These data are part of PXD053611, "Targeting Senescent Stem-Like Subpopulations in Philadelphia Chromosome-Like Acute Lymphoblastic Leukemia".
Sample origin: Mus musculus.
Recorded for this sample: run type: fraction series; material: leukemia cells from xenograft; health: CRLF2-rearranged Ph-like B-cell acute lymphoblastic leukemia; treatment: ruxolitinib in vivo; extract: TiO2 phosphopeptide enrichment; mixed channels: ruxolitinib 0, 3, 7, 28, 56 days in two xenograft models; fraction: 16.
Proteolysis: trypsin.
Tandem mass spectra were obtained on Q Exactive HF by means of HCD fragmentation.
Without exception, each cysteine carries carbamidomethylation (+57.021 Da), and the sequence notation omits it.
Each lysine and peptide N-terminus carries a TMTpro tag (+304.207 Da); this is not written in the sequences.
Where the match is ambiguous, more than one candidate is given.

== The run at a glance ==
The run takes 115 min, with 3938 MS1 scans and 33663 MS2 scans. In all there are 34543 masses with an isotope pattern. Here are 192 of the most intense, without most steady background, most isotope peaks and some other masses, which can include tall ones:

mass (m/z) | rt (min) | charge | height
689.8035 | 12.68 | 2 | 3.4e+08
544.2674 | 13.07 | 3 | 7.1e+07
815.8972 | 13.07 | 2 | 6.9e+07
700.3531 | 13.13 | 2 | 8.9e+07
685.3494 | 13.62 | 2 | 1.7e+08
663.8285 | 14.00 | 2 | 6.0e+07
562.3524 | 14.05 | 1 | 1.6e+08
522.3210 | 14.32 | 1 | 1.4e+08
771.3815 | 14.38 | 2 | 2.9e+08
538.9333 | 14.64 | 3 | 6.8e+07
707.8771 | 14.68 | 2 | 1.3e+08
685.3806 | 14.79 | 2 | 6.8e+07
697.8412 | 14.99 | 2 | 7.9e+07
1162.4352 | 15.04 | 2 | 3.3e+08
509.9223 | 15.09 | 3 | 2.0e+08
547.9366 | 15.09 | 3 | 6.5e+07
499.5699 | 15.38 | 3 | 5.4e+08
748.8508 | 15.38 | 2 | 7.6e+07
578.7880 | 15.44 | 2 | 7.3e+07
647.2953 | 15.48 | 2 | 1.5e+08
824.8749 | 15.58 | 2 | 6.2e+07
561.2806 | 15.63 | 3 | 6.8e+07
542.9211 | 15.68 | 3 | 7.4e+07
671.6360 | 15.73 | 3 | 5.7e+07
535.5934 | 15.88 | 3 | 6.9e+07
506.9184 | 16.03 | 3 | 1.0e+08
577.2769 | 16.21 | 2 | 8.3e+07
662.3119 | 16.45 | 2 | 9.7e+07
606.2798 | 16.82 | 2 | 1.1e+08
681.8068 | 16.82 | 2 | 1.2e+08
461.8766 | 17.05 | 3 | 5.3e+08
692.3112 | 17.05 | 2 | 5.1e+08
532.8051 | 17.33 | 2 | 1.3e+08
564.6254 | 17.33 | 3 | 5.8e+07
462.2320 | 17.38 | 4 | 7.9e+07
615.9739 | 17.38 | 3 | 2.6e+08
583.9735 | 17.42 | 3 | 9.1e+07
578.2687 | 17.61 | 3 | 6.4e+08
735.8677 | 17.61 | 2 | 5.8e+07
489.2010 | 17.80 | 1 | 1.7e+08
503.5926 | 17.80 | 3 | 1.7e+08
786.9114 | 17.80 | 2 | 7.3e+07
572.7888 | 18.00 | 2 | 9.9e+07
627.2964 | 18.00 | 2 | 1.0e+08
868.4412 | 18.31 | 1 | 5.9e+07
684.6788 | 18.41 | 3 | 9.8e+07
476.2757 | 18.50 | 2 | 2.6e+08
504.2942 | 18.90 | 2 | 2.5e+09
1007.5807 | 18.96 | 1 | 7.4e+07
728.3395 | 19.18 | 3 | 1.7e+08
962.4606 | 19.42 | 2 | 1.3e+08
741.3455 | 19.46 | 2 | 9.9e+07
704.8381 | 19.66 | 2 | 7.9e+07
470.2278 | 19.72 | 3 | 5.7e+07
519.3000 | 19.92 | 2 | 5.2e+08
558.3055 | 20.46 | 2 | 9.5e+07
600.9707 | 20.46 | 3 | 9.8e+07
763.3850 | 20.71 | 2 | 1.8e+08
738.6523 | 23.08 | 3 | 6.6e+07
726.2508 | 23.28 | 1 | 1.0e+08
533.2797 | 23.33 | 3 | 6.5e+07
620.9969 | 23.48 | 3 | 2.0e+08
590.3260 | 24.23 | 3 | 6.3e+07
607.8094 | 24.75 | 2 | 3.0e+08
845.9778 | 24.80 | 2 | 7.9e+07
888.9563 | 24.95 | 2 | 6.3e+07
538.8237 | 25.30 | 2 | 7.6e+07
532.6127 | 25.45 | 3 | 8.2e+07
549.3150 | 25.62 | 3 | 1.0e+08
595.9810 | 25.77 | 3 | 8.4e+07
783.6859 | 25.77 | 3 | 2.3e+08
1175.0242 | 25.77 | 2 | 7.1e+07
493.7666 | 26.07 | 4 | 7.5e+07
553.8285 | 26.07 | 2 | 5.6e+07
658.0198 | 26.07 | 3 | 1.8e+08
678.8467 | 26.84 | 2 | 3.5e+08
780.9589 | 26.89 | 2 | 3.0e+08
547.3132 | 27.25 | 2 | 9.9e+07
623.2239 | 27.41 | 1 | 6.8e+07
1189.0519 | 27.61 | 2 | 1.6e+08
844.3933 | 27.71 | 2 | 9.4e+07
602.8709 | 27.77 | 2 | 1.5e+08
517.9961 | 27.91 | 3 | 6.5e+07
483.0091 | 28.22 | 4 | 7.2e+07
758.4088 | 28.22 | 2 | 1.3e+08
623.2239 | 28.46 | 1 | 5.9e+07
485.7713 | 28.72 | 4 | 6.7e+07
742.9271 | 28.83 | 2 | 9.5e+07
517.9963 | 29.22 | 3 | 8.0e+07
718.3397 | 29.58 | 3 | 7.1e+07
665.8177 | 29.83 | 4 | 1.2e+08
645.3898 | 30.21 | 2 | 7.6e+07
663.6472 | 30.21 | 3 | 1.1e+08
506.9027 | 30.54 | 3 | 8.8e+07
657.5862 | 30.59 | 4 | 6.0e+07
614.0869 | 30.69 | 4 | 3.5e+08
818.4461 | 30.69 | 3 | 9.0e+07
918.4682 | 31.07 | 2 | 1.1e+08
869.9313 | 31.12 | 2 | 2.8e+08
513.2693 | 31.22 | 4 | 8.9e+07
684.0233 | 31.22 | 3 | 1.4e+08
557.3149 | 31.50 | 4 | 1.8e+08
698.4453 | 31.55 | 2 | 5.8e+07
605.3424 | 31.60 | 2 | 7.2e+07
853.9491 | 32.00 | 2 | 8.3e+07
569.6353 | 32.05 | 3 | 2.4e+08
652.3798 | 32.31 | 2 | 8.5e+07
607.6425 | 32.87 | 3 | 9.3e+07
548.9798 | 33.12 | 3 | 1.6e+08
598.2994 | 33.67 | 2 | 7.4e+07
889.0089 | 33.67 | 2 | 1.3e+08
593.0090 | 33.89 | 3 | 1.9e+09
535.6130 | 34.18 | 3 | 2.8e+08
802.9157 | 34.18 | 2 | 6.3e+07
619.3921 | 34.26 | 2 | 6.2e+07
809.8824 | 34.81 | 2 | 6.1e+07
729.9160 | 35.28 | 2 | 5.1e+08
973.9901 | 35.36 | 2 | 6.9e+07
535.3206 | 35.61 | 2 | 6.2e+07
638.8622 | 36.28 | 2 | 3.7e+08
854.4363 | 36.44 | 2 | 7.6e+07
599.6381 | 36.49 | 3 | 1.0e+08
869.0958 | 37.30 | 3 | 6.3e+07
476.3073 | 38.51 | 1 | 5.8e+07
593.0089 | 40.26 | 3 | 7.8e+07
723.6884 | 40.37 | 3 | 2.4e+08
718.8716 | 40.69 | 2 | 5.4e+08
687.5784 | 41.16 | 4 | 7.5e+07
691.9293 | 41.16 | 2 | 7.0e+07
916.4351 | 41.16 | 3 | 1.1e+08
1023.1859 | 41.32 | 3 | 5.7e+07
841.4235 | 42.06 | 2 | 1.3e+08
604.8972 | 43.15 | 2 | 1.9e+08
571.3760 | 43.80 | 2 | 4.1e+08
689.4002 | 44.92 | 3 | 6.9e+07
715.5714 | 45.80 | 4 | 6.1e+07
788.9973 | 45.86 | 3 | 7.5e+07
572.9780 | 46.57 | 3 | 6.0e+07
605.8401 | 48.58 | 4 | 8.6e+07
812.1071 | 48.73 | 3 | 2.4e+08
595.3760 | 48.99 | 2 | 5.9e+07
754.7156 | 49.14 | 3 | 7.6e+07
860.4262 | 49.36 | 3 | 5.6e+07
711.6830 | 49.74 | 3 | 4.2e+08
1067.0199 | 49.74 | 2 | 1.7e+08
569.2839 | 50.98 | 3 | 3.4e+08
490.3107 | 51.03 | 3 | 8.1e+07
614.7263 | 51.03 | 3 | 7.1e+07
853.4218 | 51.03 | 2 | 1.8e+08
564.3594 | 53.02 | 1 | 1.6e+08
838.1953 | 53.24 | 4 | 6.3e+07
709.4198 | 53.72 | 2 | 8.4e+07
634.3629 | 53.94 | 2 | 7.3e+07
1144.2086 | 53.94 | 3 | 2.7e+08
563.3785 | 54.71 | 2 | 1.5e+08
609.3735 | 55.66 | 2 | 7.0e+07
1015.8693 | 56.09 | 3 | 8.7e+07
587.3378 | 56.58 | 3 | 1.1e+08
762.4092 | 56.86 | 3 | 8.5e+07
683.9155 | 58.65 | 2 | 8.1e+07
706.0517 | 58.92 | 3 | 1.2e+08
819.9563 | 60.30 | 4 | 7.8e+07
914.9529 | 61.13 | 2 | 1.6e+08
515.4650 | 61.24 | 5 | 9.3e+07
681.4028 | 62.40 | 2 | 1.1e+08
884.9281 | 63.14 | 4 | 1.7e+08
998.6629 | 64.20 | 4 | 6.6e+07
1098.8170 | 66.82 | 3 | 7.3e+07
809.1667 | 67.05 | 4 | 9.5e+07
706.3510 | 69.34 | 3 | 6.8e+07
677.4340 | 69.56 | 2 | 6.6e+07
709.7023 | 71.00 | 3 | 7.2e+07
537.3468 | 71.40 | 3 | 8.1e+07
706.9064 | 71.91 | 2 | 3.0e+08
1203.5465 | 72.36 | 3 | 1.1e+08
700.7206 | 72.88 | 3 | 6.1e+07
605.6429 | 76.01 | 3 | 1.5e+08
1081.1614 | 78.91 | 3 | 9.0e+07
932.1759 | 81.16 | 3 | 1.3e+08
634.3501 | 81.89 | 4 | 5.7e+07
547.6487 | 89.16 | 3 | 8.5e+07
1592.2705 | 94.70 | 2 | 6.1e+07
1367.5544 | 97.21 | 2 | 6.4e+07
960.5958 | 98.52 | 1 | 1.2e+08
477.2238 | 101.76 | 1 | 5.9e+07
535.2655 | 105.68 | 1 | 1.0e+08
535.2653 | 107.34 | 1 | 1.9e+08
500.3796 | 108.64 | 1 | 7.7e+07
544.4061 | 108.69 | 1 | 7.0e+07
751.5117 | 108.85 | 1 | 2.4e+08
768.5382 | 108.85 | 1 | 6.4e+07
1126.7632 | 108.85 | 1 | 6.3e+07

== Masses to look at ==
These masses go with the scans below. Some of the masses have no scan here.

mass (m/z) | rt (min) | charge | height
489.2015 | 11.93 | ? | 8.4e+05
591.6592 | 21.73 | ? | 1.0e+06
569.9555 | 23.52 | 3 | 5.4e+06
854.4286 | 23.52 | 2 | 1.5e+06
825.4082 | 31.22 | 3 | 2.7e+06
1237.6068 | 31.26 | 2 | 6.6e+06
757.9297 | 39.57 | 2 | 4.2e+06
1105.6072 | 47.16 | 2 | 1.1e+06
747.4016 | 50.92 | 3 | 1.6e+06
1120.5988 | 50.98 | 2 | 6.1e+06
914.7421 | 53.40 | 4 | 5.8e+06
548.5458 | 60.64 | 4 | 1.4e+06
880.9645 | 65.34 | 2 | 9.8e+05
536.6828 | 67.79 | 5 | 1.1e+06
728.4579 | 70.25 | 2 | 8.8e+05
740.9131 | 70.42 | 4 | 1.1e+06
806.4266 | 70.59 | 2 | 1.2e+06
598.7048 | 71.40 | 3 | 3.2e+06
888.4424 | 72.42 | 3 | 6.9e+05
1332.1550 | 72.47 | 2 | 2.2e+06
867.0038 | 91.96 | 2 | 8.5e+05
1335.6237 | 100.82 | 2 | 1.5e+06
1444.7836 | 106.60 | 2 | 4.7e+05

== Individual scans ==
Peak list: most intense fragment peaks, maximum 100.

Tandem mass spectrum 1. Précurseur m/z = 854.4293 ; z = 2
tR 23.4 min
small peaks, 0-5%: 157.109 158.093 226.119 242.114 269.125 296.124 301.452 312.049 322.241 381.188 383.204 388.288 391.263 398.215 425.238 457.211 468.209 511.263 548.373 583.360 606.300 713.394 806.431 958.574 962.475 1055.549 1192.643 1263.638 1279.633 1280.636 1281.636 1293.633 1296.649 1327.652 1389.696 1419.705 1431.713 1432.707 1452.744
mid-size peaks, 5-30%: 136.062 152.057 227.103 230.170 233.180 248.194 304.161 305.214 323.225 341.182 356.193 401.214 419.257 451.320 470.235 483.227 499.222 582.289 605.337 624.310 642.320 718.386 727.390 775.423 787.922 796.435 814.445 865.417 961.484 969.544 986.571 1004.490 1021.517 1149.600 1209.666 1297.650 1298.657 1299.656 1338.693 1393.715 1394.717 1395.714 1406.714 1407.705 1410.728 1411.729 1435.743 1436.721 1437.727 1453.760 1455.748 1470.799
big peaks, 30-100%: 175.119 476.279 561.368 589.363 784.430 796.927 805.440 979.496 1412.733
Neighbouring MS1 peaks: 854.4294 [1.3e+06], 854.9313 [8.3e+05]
Ions assigned: 157.109 = y1-H2O+ | 158.093 = y1-NH3+ | 175.119 = y1+ | 242.114 = int. PGS | 304.161 = y2+ | 305.214 = tag ion | 383.204 = y3-H2O+ | 391.263 = a1+ | 398.215 = int. PGSR | 401.214 = y3+ | 419.257 = b1+ | 470.235 = y4-H3PO4+ | 476.279 = b2+ | 511.263 = y10-H3PO4++ | 561.368 = a3+ | 589.363 = b3+ | 605.337 = b10-H3PO4++ | 624.310 = y6-H3PO4+ | 718.386 = b12-H3PO4++ | 805.440 = prec-H3PO4++ | 958.574 = a7+ | 969.544 = b7-NH3+ | 986.571 = b7+ | 1021.517 = y10-H3PO4+ | 1209.666 = b10-H3PO4+
Match: NGLPGSRPGS(ph)PER [99%]

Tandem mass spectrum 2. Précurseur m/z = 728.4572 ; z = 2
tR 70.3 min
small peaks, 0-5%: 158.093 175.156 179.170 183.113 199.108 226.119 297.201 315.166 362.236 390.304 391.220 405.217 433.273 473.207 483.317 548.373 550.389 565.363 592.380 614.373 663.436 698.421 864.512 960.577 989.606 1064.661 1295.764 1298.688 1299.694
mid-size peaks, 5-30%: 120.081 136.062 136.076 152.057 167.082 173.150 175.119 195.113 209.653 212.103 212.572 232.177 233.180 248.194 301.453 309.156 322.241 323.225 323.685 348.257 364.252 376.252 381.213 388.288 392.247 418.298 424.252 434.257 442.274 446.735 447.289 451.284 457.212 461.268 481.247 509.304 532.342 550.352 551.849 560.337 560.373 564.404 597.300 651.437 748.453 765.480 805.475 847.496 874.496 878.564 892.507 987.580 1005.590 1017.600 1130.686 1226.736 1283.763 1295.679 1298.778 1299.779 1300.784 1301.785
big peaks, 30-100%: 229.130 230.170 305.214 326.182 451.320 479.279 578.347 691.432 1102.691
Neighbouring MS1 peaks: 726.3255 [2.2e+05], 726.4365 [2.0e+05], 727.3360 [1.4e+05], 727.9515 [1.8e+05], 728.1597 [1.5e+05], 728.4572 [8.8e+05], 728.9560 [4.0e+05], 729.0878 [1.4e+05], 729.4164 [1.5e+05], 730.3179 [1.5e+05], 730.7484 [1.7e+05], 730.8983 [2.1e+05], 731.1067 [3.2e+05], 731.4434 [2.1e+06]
Ions assigned: 305.214 = tag ion | 315.166 = int. INS | 364.252 = a1+ | 392.247 = b1+ | 451.284 = a2+ | 451.320 = y1+ | 461.268 = b2-H2O+ | 479.279 = b2+ | 550.352 = a3+ | 560.337 = b3-H2O+ | 564.404 = y2+ | 578.347 = b3+ | 651.437 = y3+ | 663.436 = a4+ | 691.432 = b4+ | 748.453 = y4-NH3+ | 765.480 = y4+ | 805.475 = b5+ | 864.512 = a6+ | 874.496 = b6-H2O+ | 878.564 = y5+ | 892.507 = b6+ | 987.580 = b7-H2O+ | 1005.590 = b7+ | 1064.661 = y7+
Match: SSVINSLK [99%]

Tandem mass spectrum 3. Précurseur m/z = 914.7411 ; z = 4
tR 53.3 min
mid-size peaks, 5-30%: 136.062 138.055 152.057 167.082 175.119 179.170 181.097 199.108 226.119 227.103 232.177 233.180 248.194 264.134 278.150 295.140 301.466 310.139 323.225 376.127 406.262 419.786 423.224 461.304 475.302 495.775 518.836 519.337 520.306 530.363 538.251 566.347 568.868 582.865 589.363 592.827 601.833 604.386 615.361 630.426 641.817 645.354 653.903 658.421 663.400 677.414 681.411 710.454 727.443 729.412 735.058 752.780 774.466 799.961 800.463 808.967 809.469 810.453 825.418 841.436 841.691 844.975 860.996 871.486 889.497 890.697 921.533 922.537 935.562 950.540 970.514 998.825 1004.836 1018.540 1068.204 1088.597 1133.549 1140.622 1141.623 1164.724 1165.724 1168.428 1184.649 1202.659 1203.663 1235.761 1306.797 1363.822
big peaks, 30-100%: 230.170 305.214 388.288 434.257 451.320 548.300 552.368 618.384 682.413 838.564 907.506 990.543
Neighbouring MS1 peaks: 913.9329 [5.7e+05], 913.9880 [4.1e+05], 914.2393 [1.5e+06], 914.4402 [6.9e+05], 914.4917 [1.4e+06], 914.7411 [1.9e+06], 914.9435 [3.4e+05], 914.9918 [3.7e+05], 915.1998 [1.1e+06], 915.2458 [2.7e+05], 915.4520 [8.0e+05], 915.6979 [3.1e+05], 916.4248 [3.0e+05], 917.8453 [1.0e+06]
Ions assigned: -
Match: unknown

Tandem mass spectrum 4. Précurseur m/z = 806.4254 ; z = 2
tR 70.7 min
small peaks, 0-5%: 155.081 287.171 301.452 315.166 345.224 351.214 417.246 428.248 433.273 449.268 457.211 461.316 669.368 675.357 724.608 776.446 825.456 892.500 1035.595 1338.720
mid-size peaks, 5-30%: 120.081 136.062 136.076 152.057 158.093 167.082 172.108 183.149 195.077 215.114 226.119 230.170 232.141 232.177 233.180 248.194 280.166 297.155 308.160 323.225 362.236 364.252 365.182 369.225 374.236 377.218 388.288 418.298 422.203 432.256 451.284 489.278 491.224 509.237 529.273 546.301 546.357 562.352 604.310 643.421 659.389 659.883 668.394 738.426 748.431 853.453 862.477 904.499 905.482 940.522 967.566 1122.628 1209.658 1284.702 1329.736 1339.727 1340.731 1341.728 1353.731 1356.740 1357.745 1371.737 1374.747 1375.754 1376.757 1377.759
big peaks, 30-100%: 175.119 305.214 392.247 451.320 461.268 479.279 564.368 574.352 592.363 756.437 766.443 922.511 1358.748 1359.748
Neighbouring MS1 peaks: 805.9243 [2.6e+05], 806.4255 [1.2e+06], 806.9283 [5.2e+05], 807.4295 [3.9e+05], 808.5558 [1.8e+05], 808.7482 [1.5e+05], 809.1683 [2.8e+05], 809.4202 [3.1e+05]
Ions assigned: 158.093 = y1-NH3+ | 175.119 = y1+ | 215.114 = y2-NH3+ | 232.141 = y2+ | 305.214 = tag ion | 315.166 = int. IGGS | 345.224 = y3+ | 364.252 = a1+ | 392.247 = b1+ | 432.256 = y4+ | 451.284 = a2+ | 461.268 = b2-H2O+ | 479.279 = b2+ | 489.278 = y5+ | 529.273 = y6-NH3+ | 546.301 = y6+ | 564.368 = a3+ | 574.352 = b3-H2O+ | 592.363 = b3+ | 659.389 = y7+ | 738.426 = y8-H2O+ | 756.437 = y8+ | 825.456 = y9-H3PO4+ | 922.511 = y10-H3PO4+ | 1035.595 = y11-H3PO4+ | 1122.628 = y12-H3PO4+
Match: SSIPS(ph)PIGGSLGR [99%]

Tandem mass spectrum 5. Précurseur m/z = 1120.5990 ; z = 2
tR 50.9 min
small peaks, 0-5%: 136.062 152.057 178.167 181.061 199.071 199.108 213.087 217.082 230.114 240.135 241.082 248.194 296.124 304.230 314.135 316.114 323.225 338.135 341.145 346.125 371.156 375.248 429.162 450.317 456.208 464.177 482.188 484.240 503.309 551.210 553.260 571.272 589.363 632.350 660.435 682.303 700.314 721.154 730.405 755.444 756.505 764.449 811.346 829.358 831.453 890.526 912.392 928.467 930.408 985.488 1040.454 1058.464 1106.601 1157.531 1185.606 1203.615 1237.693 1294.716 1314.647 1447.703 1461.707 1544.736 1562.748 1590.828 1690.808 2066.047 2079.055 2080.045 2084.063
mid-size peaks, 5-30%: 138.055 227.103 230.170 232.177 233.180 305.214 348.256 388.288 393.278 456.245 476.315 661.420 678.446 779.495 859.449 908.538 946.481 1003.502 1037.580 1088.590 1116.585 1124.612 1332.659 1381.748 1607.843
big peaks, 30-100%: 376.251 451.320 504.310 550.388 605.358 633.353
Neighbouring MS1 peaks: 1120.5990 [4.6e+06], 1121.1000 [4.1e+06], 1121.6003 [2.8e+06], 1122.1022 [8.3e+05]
Ions assigned: 199.071 = int. ES-H2O | 199.108 = int. EP-CO | 217.082 = int. ES | 227.103 = int. EP | 230.114 = int. TQ | 296.124 = int. PES-H2O | 305.214 = tag ion | 314.135 = int. PES | 346.125 = int. SEE | 348.256 = a1+ | 371.156 = int. PESG | 376.251 = b1+ | 451.320 = y1+ | 476.315 = a2+ | 484.240 = int. PESGL | 504.310 = b2+ | 550.388 = y2+ | 571.272 = int. PESGLS | 605.358 = a3+ | 633.353 = b3+ | 660.435 = y3-H2O+ | 661.420 = y3-NH3+ | 678.446 = y3+ | 730.405 = b4+ | 779.495 = y4+ | 831.453 = a5+ | 859.449 = b5+ | 890.526 = y5-H2O+ | 908.538 = y5+ | 928.467 = b6-H2O+ | 946.481 = b6+ | 985.488 = b7-H2O+ | 1003.502 = b7+ | 1037.580 = y6+ | 1088.590 = a8+ | 1106.601 = y7-H2O+ | 1116.585 = b8+ | 1124.612 = y7+ | 1185.606 = b9-H2O+ | 1203.615 = b9+ | 1237.693 = y8+ | 1294.716 = y9+ | 1314.647 = b10-H2O+ | 1332.659 = b10+ | 1381.748 = y10+ | 1461.707 = b11+ | 1544.736 = b12-H2O+ | 1562.748 = b12+ | 1590.828 = y12-NH3+ | 1607.843 = y12+ | 1690.808 = b13+
Match: AQEPESGLSEETQVK [99%]

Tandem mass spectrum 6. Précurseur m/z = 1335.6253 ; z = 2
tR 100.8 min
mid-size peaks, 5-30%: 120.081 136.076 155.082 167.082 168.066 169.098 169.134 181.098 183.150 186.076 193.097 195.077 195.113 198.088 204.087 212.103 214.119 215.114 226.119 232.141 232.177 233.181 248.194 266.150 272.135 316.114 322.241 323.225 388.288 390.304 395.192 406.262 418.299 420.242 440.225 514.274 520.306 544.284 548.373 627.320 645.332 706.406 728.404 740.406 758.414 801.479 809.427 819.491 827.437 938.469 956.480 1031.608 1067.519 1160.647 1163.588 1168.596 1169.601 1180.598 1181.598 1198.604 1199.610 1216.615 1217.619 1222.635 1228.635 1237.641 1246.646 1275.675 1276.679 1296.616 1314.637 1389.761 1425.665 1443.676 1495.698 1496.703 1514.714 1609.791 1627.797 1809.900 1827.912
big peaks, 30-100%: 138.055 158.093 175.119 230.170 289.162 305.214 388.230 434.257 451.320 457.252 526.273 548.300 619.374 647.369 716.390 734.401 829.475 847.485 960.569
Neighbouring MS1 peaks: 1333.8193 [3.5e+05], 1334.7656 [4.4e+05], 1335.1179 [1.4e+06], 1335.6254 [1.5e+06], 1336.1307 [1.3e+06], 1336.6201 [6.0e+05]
Ions assigned: 158.093 = y1-NH3+ | 175.119 = y1+ | 214.119 = int. NV | 215.114 = y2-NH3+ | 232.141 = y2+ | 272.135 = y3-NH3+ | 289.162 = y3+ | 305.214 = tag ion | 316.114 = int. AED | 388.230 = y4+ | 406.262 = a1+ | 434.257 = b1+ | 457.252 = y5-H3PO4+ | 520.306 = a2+ | 544.284 = y6-H3PO4+ | 548.300 = b2+ | 619.374 = a3+ | 645.332 = y7-H3PO4+ | 647.369 = b3+ | 706.406 = a4+ | 716.390 = b4-H2O+ | 734.401 = b4+ | 758.414 = y8-H3PO4+ | 819.491 = a5+ | 829.475 = b5-H2O+ | 847.485 = b5+ | 960.569 = b6+ | 1031.608 = b7+ | 1160.647 = b8+ | 1275.675 = b9+ | 1276.679 = b9+ isotope
Match: ENVSLLAEDLEES(ph)LTSS(ph)VGGR as its M+1 isotope [90%]; or ENVSLLAEDLEES(ph)LTS(ph)SVGGR as its M+1 isotope [10%]
Too few site-determining ions to place the modification firmly.

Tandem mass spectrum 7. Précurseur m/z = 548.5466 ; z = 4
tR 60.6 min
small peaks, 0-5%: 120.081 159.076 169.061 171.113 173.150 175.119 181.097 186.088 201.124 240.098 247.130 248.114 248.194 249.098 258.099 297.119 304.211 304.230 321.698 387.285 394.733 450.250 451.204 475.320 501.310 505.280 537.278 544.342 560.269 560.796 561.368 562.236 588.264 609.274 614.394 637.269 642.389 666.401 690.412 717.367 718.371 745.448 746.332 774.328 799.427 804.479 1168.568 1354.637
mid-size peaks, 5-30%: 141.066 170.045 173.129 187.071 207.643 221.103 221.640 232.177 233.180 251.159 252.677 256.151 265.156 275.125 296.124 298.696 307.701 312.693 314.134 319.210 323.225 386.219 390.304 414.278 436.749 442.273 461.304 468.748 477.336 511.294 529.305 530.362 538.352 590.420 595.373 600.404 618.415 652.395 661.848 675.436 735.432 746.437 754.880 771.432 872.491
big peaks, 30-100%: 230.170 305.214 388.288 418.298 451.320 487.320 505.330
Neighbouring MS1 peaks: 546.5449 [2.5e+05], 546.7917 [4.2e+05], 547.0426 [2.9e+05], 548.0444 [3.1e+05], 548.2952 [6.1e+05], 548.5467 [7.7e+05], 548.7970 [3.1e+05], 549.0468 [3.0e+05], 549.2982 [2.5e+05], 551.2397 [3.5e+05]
Ions assigned: 305.214 = tag ion | 390.304 = a1+ | 418.298 = b1+ | 436.749 = y6-CH4SO++ | 451.204 = int. GQQH | 451.320 = y1+ | 468.748 = y6++ | 477.336 = a2+ | 487.320 = b2-H2O+ | 505.280 = y7-CH4SO++ | 505.330 = b2+ | 537.278 = y7++ | 538.352 = y2+ | 590.420 = a3+ | 595.373 = y3+ | 600.404 = b3-H2O+ | 618.415 = b3+ | 652.395 = y4+ | 675.436 = b4+ | 735.432 = y5-CH4SO+ | 799.427 = y5+ | 804.479 = b5+ | 872.491 = y6-CH4SO+
Match: LSIGEGQQHHM(ox)GGSK as its M+1 isotope [99%]

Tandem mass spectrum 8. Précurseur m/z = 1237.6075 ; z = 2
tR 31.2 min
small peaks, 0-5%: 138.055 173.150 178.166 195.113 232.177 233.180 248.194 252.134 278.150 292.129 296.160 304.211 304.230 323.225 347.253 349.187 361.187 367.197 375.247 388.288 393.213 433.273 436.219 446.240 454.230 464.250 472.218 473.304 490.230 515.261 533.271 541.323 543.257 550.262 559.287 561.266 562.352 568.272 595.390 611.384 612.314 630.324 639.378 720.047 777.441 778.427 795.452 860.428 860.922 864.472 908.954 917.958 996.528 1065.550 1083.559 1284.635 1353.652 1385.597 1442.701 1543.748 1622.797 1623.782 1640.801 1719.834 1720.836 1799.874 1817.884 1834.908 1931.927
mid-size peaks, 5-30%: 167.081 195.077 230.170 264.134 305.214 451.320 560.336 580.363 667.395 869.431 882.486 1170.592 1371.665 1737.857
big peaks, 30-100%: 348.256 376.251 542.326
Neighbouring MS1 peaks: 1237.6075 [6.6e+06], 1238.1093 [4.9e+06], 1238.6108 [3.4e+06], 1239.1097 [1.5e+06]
Ions assigned: 195.113 = int. PP | 278.150 = int. PPT-H2O | 296.160 = int. PPT | 305.214 = tag ion | 348.256 = a1+ | 367.197 = int. PPTA | 376.251 = b1+ | 393.213 = int. PPPT | 451.320 = y1+ | 454.230 = int. PPTAS | 464.250 = int. PPPTA | 473.304 = b2+ | 542.326 = b3-H3PO4+ | 562.352 = y2-H2O+ | 568.272 = int. PPTASN | 580.363 = y2+ | 639.378 = b4-H3PO4+ | 667.395 = y3+ | 777.441 = y4-H2O+ | 778.427 = y4-NH3+ | 795.452 = y4+ | 860.428 = y14-H2O++ | 860.922 = y14-NH3++ | 864.472 = y5-H2O+ | 869.431 = y14++ | 882.486 = y5+ | 908.954 = y15-H2O++ | 917.958 = y15++ | 996.528 = y6+ | 1065.550 = y7-H2O+ | 1083.559 = y7+ | 1170.592 = y8+ | 1284.635 = y9+ | 1353.652 = y10-H2O+ | 1371.665 = y10+ | 1442.701 = y11+ | 1543.748 = y12+ | 1622.797 = y13-H2O+ | 1623.782 = y13-NH3+ | 1640.801 = y13+ | 1719.834 = y14-H2O+ | 1720.836 = y14-NH3+ | 1737.857 = y14+ | 1817.884 = y15-NH3+ | 1834.908 = y15+
Match: APS(ph)PPPTASNSSNSQSEK [99%]

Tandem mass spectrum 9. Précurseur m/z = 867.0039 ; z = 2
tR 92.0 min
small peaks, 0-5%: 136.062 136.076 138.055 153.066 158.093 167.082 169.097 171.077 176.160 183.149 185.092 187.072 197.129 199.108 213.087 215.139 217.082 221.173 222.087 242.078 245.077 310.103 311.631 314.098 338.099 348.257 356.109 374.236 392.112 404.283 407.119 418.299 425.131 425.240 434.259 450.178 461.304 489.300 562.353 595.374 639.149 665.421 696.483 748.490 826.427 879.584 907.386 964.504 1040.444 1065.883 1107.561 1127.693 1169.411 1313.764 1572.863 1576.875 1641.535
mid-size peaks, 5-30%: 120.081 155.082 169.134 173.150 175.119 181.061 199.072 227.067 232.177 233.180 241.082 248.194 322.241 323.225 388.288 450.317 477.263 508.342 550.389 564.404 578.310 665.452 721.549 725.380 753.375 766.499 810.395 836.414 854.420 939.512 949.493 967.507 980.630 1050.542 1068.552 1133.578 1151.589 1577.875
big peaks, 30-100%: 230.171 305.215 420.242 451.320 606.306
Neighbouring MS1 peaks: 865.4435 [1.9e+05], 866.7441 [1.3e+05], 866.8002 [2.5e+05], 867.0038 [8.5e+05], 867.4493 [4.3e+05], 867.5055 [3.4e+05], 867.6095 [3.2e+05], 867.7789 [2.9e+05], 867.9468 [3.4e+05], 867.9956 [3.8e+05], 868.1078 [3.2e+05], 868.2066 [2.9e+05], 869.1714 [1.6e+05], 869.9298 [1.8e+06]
Ions assigned: 120.081 = imm F | 187.072 = int. GE | 197.129 = int. TL-H2O | 215.139 = int. TL | 305.215 = tag ion | 420.242 = b1+ | 451.320 = y1+ | 477.263 = b2+ | 564.404 = y2+ | 578.310 = a3+ | 606.306 = b3+ | 665.452 = y3+ | 725.380 = a4+ | 748.490 = y4-H2O+ | 753.375 = b4+ | 766.499 = y4+ | 826.427 = a5+ | 836.414 = b5-H2O+ | 854.420 = b5+ | 879.584 = y5+ | 939.512 = a6+ | 949.493 = b6-H2O+ | 967.507 = b6+ | 980.630 = y6+ | 1050.542 = b7-H2O+ | 1068.552 = b7+ | 1127.693 = y7+ | 1151.589 = b8-H2O+ | 1313.764 = y9+
Match: DGEFTLTTLK [99%]

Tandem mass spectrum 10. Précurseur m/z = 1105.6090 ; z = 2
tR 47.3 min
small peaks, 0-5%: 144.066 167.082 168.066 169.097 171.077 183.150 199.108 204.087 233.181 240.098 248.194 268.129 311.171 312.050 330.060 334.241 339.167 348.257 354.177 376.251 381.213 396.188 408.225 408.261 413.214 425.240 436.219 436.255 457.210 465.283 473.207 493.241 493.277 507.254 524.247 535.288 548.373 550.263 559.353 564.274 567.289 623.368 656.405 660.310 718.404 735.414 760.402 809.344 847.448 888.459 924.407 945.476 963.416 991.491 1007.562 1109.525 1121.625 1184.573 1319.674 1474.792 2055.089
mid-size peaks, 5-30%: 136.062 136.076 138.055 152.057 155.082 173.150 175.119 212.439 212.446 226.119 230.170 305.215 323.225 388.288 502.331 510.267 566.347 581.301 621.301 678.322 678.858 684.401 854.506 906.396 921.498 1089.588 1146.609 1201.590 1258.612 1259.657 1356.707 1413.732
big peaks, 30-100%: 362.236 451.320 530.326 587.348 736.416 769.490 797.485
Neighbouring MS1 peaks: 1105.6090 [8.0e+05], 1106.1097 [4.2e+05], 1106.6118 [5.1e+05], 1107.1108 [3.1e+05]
Ions assigned: 155.082 = int. GP | 169.097 = int. PA | 171.077 = int. P(ox)G | 226.119 = int. PAG | 268.129 = int. GPP(ox) | 305.215 = tag ion | 334.241 = a1+ | 339.167 = int. P(ox)GPA | 354.177 = int. PAGQ | 362.236 = b1+ | 381.213 = int. IGPP(ox) | 396.188 = int. P(ox)GPAG | 436.219 = int. PP(ox)GPA | 436.255 = int. PAGPI | 451.320 = y1+ | 493.241 = int. PP(ox)GPAG | 493.277 = int. PAGPIG | 502.331 = a3+ | 524.247 = int. P(ox)GPAGQ | 530.326 = b3+ | 535.288 = int. PIGPP(ox)G | 559.353 = a4+ | 566.347 = y2+ | 587.348 = b4+ | 623.368 = y3+ | 656.405 = a5+ | 678.858 = y11++ | 684.401 = b5+ | 718.404 = y4-H2O+ | 736.416 = y4+ | 769.490 = a6+ | 797.485 = b6+ | 847.448 = y5-NH3+ | 854.506 = b7+ | 921.498 = y6+ | 1089.588 = y8+ | 1121.625 = b10+ | 1146.609 = y9+ | 1259.657 = y10+ | 1356.707 = y11+ | 1413.732 = y12+ | 1474.792 = b14+
Match: GPAGPIGPP(ox)GPAGQP(ox)GDK [90%]

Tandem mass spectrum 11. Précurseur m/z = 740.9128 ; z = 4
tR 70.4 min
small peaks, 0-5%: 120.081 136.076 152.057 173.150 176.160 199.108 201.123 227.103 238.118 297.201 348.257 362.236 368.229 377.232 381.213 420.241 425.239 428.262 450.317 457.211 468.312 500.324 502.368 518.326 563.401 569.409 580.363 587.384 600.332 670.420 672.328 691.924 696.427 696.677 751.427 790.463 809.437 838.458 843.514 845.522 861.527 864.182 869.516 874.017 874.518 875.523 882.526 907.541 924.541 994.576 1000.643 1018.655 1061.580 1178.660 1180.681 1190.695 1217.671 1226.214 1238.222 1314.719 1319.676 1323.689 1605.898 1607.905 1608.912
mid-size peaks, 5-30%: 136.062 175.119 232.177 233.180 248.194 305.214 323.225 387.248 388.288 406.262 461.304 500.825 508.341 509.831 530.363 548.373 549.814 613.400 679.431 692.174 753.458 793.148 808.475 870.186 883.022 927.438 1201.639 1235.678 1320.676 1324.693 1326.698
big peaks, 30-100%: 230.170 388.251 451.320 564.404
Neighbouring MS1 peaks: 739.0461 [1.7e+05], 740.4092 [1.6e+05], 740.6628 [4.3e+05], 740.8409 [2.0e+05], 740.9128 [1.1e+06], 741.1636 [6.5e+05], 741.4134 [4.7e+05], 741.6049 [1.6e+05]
Ions assigned: 305.214 = tag ion | 451.320 = y1+ | 549.814 = b4-H3PO4++ | 564.404 = y2+ | 587.384 = int. PKG | 679.431 = y3+ | 790.463 = y4-H2O+ | 808.475 = y4+ | 874.017 = y11-H2O++ | 874.518 = y11-H2O++ isotope | 883.022 = y11++ | 907.541 = y5+ | 924.541 = y12-H3PO4++ | 994.576 = y6+ | 1178.660 = y8+ | 1180.681 = y13-H2O++ | 1217.671 = y9-H2O+ | 1235.678 = y9+
Match: T(ph)PKT(ph)PKGPSSVEDIK [80%]; or TPKT(ph)PKGPS(ph)SVEDIK [15%]
Too few site-determining ions to place the modification firmly.

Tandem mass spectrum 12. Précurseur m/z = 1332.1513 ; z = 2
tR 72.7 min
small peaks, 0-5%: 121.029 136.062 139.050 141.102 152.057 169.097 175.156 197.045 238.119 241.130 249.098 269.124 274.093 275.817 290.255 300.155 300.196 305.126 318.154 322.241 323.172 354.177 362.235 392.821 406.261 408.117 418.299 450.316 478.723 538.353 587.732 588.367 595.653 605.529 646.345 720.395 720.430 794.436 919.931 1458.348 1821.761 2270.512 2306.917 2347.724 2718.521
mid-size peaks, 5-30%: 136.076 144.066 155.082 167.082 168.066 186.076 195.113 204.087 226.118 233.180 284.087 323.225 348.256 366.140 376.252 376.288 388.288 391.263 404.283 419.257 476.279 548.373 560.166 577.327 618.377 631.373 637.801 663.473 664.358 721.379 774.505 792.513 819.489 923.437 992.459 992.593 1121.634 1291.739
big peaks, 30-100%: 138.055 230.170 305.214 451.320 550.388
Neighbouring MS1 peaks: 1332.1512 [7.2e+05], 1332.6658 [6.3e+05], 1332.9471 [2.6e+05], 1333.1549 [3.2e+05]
Ions assigned: 300.155 = int. AVE | 305.214 = tag ion | 354.177 = int. PGQA | 391.263 = a1+ | 419.257 = b1+ | 451.320 = y1+ | 476.279 = b2+ | 550.388 = y2+ | 577.327 = b3+ | 646.345 = b4-H2O+ | 663.473 = y3+ | 664.358 = b4+ | 721.379 = b5+ | 774.505 = y4-H2O+ | 792.513 = y4+ | 923.437 = b7+ | 992.459 = b8-H3PO4+ | 992.593 = y6+ | 1121.634 = y7+ | 1291.739 = y9+
Match: NGTSGSDS(ph)PGQAVEAEEIVK [90%]

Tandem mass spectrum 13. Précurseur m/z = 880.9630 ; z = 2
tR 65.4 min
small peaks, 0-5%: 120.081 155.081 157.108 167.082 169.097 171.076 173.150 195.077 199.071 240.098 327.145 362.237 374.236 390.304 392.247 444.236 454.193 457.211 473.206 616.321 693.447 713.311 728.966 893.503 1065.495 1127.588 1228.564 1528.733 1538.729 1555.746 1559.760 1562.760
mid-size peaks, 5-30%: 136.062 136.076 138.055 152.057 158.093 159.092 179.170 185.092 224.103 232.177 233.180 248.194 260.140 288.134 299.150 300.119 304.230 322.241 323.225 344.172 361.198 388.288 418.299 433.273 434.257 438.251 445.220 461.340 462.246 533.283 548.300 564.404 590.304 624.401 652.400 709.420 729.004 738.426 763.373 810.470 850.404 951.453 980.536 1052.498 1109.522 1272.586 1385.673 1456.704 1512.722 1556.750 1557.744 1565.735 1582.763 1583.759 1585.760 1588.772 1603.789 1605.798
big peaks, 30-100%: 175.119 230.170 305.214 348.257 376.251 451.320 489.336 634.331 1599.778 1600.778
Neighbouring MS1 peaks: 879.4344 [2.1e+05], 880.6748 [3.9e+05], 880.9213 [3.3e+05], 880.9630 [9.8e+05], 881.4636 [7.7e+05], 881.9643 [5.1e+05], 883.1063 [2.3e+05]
Ions assigned: 136.076 = imm Y | 157.108 = y1-H2O+ | 158.093 = y1-NH3+ | 159.092 = imm W | 175.119 = y1+ | 260.140 = int. TW-CO | 288.134 = int. TW | 305.214 = tag ion | 344.172 = y2-NH3+ | 348.257 = a1+ | 361.198 = y2+ | 376.251 = b1+ | 444.236 = y3-H2O+ | 445.220 = y3-NH3+ | 461.340 = a2+ | 462.246 = y3+ | 489.336 = b2+ | 533.283 = y4+ | 616.321 = y5-H2O+ | 624.401 = a3+ | 634.331 = y5+ | 652.400 = b3+ | 709.420 = b4+ | 763.373 = y6+ | 810.470 = b5+ | 850.404 = y7+ | 893.503 = b6-H2O+ | 951.453 = y8+ | 980.536 = b7-H2O+ | 1052.498 = y9+ | 1109.522 = y10+ | 1127.588 = b8+ | 1272.586 = y11+ | 1385.673 = y12+
Match: ALYGTTSETATWR [99%]

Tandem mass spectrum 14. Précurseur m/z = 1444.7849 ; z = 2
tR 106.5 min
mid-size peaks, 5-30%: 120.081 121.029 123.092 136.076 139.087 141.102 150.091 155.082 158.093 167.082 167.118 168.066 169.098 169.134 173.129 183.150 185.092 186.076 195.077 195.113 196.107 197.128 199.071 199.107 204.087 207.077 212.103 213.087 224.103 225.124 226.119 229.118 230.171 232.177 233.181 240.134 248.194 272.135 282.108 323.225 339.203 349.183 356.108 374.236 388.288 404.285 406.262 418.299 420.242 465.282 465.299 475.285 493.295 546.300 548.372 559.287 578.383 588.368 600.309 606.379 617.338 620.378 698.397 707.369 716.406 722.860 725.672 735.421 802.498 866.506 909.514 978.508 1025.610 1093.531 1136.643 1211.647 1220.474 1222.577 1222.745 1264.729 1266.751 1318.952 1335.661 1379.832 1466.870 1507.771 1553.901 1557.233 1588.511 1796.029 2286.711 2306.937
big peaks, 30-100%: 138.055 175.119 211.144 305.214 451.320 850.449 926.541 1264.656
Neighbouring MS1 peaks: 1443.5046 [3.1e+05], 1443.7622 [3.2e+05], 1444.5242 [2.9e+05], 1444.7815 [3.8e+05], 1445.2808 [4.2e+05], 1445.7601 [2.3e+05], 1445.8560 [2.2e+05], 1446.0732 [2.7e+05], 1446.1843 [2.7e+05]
Ions assigned: 158.093 = y1-NH3+ | 175.119 = y1+ | 272.135 = y2-NH3+ | 305.214 = tag ion | 406.262 = b1+ | 465.299 = a2+ | 475.285 = b2-H2O+ | 493.295 = b2+ | 546.300 = y5+ | 578.383 = a3+ | 588.368 = b3-H2O+ | 600.309 = y6-NH3+ | 606.379 = b3+ | 617.338 = y6+ | 698.397 = y7-H2O+ | 716.406 = y7+ | 735.421 = b4+ | 850.449 = b5+ | 909.514 = y9-NH3+ | 926.541 = y9+ | 978.508 = b6+ | 1025.610 = y10+ | 1093.531 = b7+ | 1136.643 = y11-NH3+ | 1222.577 = b8+ | 1266.751 = y12+ | 1335.661 = b9+ | 1379.832 = y13+ | 1466.870 = y14+ | 1553.901 = y15+ | 1796.029 = y17+
Match: TSIEDQDELSSLLQVPLVAGTVNR [99%]

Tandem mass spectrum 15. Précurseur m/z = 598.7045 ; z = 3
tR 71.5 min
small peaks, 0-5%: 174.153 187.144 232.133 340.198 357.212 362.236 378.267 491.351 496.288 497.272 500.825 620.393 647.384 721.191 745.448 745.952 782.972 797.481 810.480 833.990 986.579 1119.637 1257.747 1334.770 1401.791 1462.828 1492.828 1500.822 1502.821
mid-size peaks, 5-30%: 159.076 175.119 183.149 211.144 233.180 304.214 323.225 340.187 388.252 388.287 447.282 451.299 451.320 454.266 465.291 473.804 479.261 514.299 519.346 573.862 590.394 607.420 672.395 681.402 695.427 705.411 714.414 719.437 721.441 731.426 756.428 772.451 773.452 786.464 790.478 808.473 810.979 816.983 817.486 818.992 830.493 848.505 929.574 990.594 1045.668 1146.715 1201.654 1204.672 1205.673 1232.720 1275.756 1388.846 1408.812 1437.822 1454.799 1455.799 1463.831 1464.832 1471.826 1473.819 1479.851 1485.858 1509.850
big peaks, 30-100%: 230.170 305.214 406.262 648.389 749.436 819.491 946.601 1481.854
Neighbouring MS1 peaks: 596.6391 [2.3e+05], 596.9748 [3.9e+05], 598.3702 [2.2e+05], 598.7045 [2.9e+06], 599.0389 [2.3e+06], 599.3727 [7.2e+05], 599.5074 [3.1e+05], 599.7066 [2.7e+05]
Ions assigned: 304.214 = y2++ | 305.214 = tag ion | 340.187 = int. PLE | 378.267 = a1+ | 406.262 = b1+ | 451.320 = y1+ | 465.291 = y5-NH3++ | 473.804 = y5++ | 491.351 = a2+ | 496.288 = int. PLER | 519.346 = b2+ | 573.862 = y7++ | 590.394 = y2-NH3+ | 607.420 = y2+ | 620.393 = a3+ | 648.389 = b3+ | 672.395 = b9++ | 719.437 = y3-NH3+ | 721.441 = a4+ | 731.426 = b4-H2O+ | 749.436 = b4+ | 830.493 = b5-H2O+ | 848.505 = b5+ | 929.574 = y5-NH3+ | 946.601 = y5+ | 1045.668 = y6+ | 1146.715 = y7+ | 1257.747 = y8-H2O+ | 1275.756 = y8+ | 1388.846 = y9+
Match: TLETVPLERK [99%]

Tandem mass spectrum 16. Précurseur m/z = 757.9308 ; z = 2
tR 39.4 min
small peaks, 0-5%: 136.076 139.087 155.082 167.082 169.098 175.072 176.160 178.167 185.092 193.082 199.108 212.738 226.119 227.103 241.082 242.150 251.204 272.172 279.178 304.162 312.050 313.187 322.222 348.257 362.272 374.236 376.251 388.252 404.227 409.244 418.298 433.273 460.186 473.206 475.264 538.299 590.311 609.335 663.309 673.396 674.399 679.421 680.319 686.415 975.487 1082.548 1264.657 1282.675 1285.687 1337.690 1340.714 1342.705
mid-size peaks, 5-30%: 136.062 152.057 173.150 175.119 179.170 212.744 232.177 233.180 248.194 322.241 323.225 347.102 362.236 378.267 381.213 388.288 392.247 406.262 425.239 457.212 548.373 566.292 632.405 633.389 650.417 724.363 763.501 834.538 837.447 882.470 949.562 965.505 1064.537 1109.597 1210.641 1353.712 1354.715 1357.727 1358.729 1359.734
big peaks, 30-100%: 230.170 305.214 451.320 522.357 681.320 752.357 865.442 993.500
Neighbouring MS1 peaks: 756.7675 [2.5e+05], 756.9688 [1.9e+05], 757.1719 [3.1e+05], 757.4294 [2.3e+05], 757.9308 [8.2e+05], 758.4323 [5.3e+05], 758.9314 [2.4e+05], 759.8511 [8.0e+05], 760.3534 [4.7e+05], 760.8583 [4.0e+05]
Ions assigned: 242.150 = int. LQ | 305.214 = tag ion | 313.187 = int. ALQ | 347.102 = int. CDA | 378.267 = a1+ | 406.262 = b1+ | 451.320 = y1+ | 460.186 = int. CDAL | 522.357 = y2+ | 538.299 = a2+ | 566.292 = b2+ | 632.405 = y3-H2O+ | 633.389 = y3-NH3+ | 650.417 = y3+ | 663.309 = b3-H2O+ | 681.320 = b3+ | 724.363 = a4+ | 752.357 = b4+ | 763.501 = y4+ | 834.538 = y5+ | 837.447 = a5+ | 865.442 = b5+ | 949.562 = y6+ | 965.505 = a6+ | 975.487 = b6-H2O+ | 993.500 = b6+ | 1064.537 = b7+ | 1109.597 = y7+
Match: TCDALQAK [99%]

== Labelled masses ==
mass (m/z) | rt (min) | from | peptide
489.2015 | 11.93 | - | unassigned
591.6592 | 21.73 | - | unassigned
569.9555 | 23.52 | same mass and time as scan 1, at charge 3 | NGLPGSRPGS(ph)PER
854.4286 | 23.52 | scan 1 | NGLPGSRPGS(ph)PER
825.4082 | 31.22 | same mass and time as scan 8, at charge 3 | APS(ph)PPPTASNSSNSQSEK
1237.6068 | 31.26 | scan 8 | APS(ph)PPPTASNSSNSQSEK
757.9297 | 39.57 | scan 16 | TCDALQAK
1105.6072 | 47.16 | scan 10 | GPAGPIGPP(ox)GPAGQP(ox)GDK
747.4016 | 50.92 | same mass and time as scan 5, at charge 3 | AQEPESGLSEETQVK
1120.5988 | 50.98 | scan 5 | AQEPESGLSEETQVK
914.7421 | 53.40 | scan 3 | unassigned
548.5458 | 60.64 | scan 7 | LSIGEGQQHHM(ox)GGSK as its M+1 isotope
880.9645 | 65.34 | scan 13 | ALYGTTSETATWR
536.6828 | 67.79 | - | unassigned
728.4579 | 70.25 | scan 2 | SSVINSLK
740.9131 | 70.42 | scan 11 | T(ph)PKT(ph)PKGPSSVEDIK (site uncertain)
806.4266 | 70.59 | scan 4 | SSIPS(ph)PIGGSLGR
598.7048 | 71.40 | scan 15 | TLETVPLERK
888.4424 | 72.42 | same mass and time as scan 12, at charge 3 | NGTSGSDS(ph)PGQAVEAEEIVK
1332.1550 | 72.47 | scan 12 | NGTSGSDS(ph)PGQAVEAEEIVK
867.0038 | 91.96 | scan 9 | DGEFTLTTLK
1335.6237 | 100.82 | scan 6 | ENVSLLAEDLEES(ph)LTSS(ph)VGGR as its M+1 isotope (site uncertain)
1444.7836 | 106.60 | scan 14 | TSIEDQDELSSLLQVPLVAGTVNR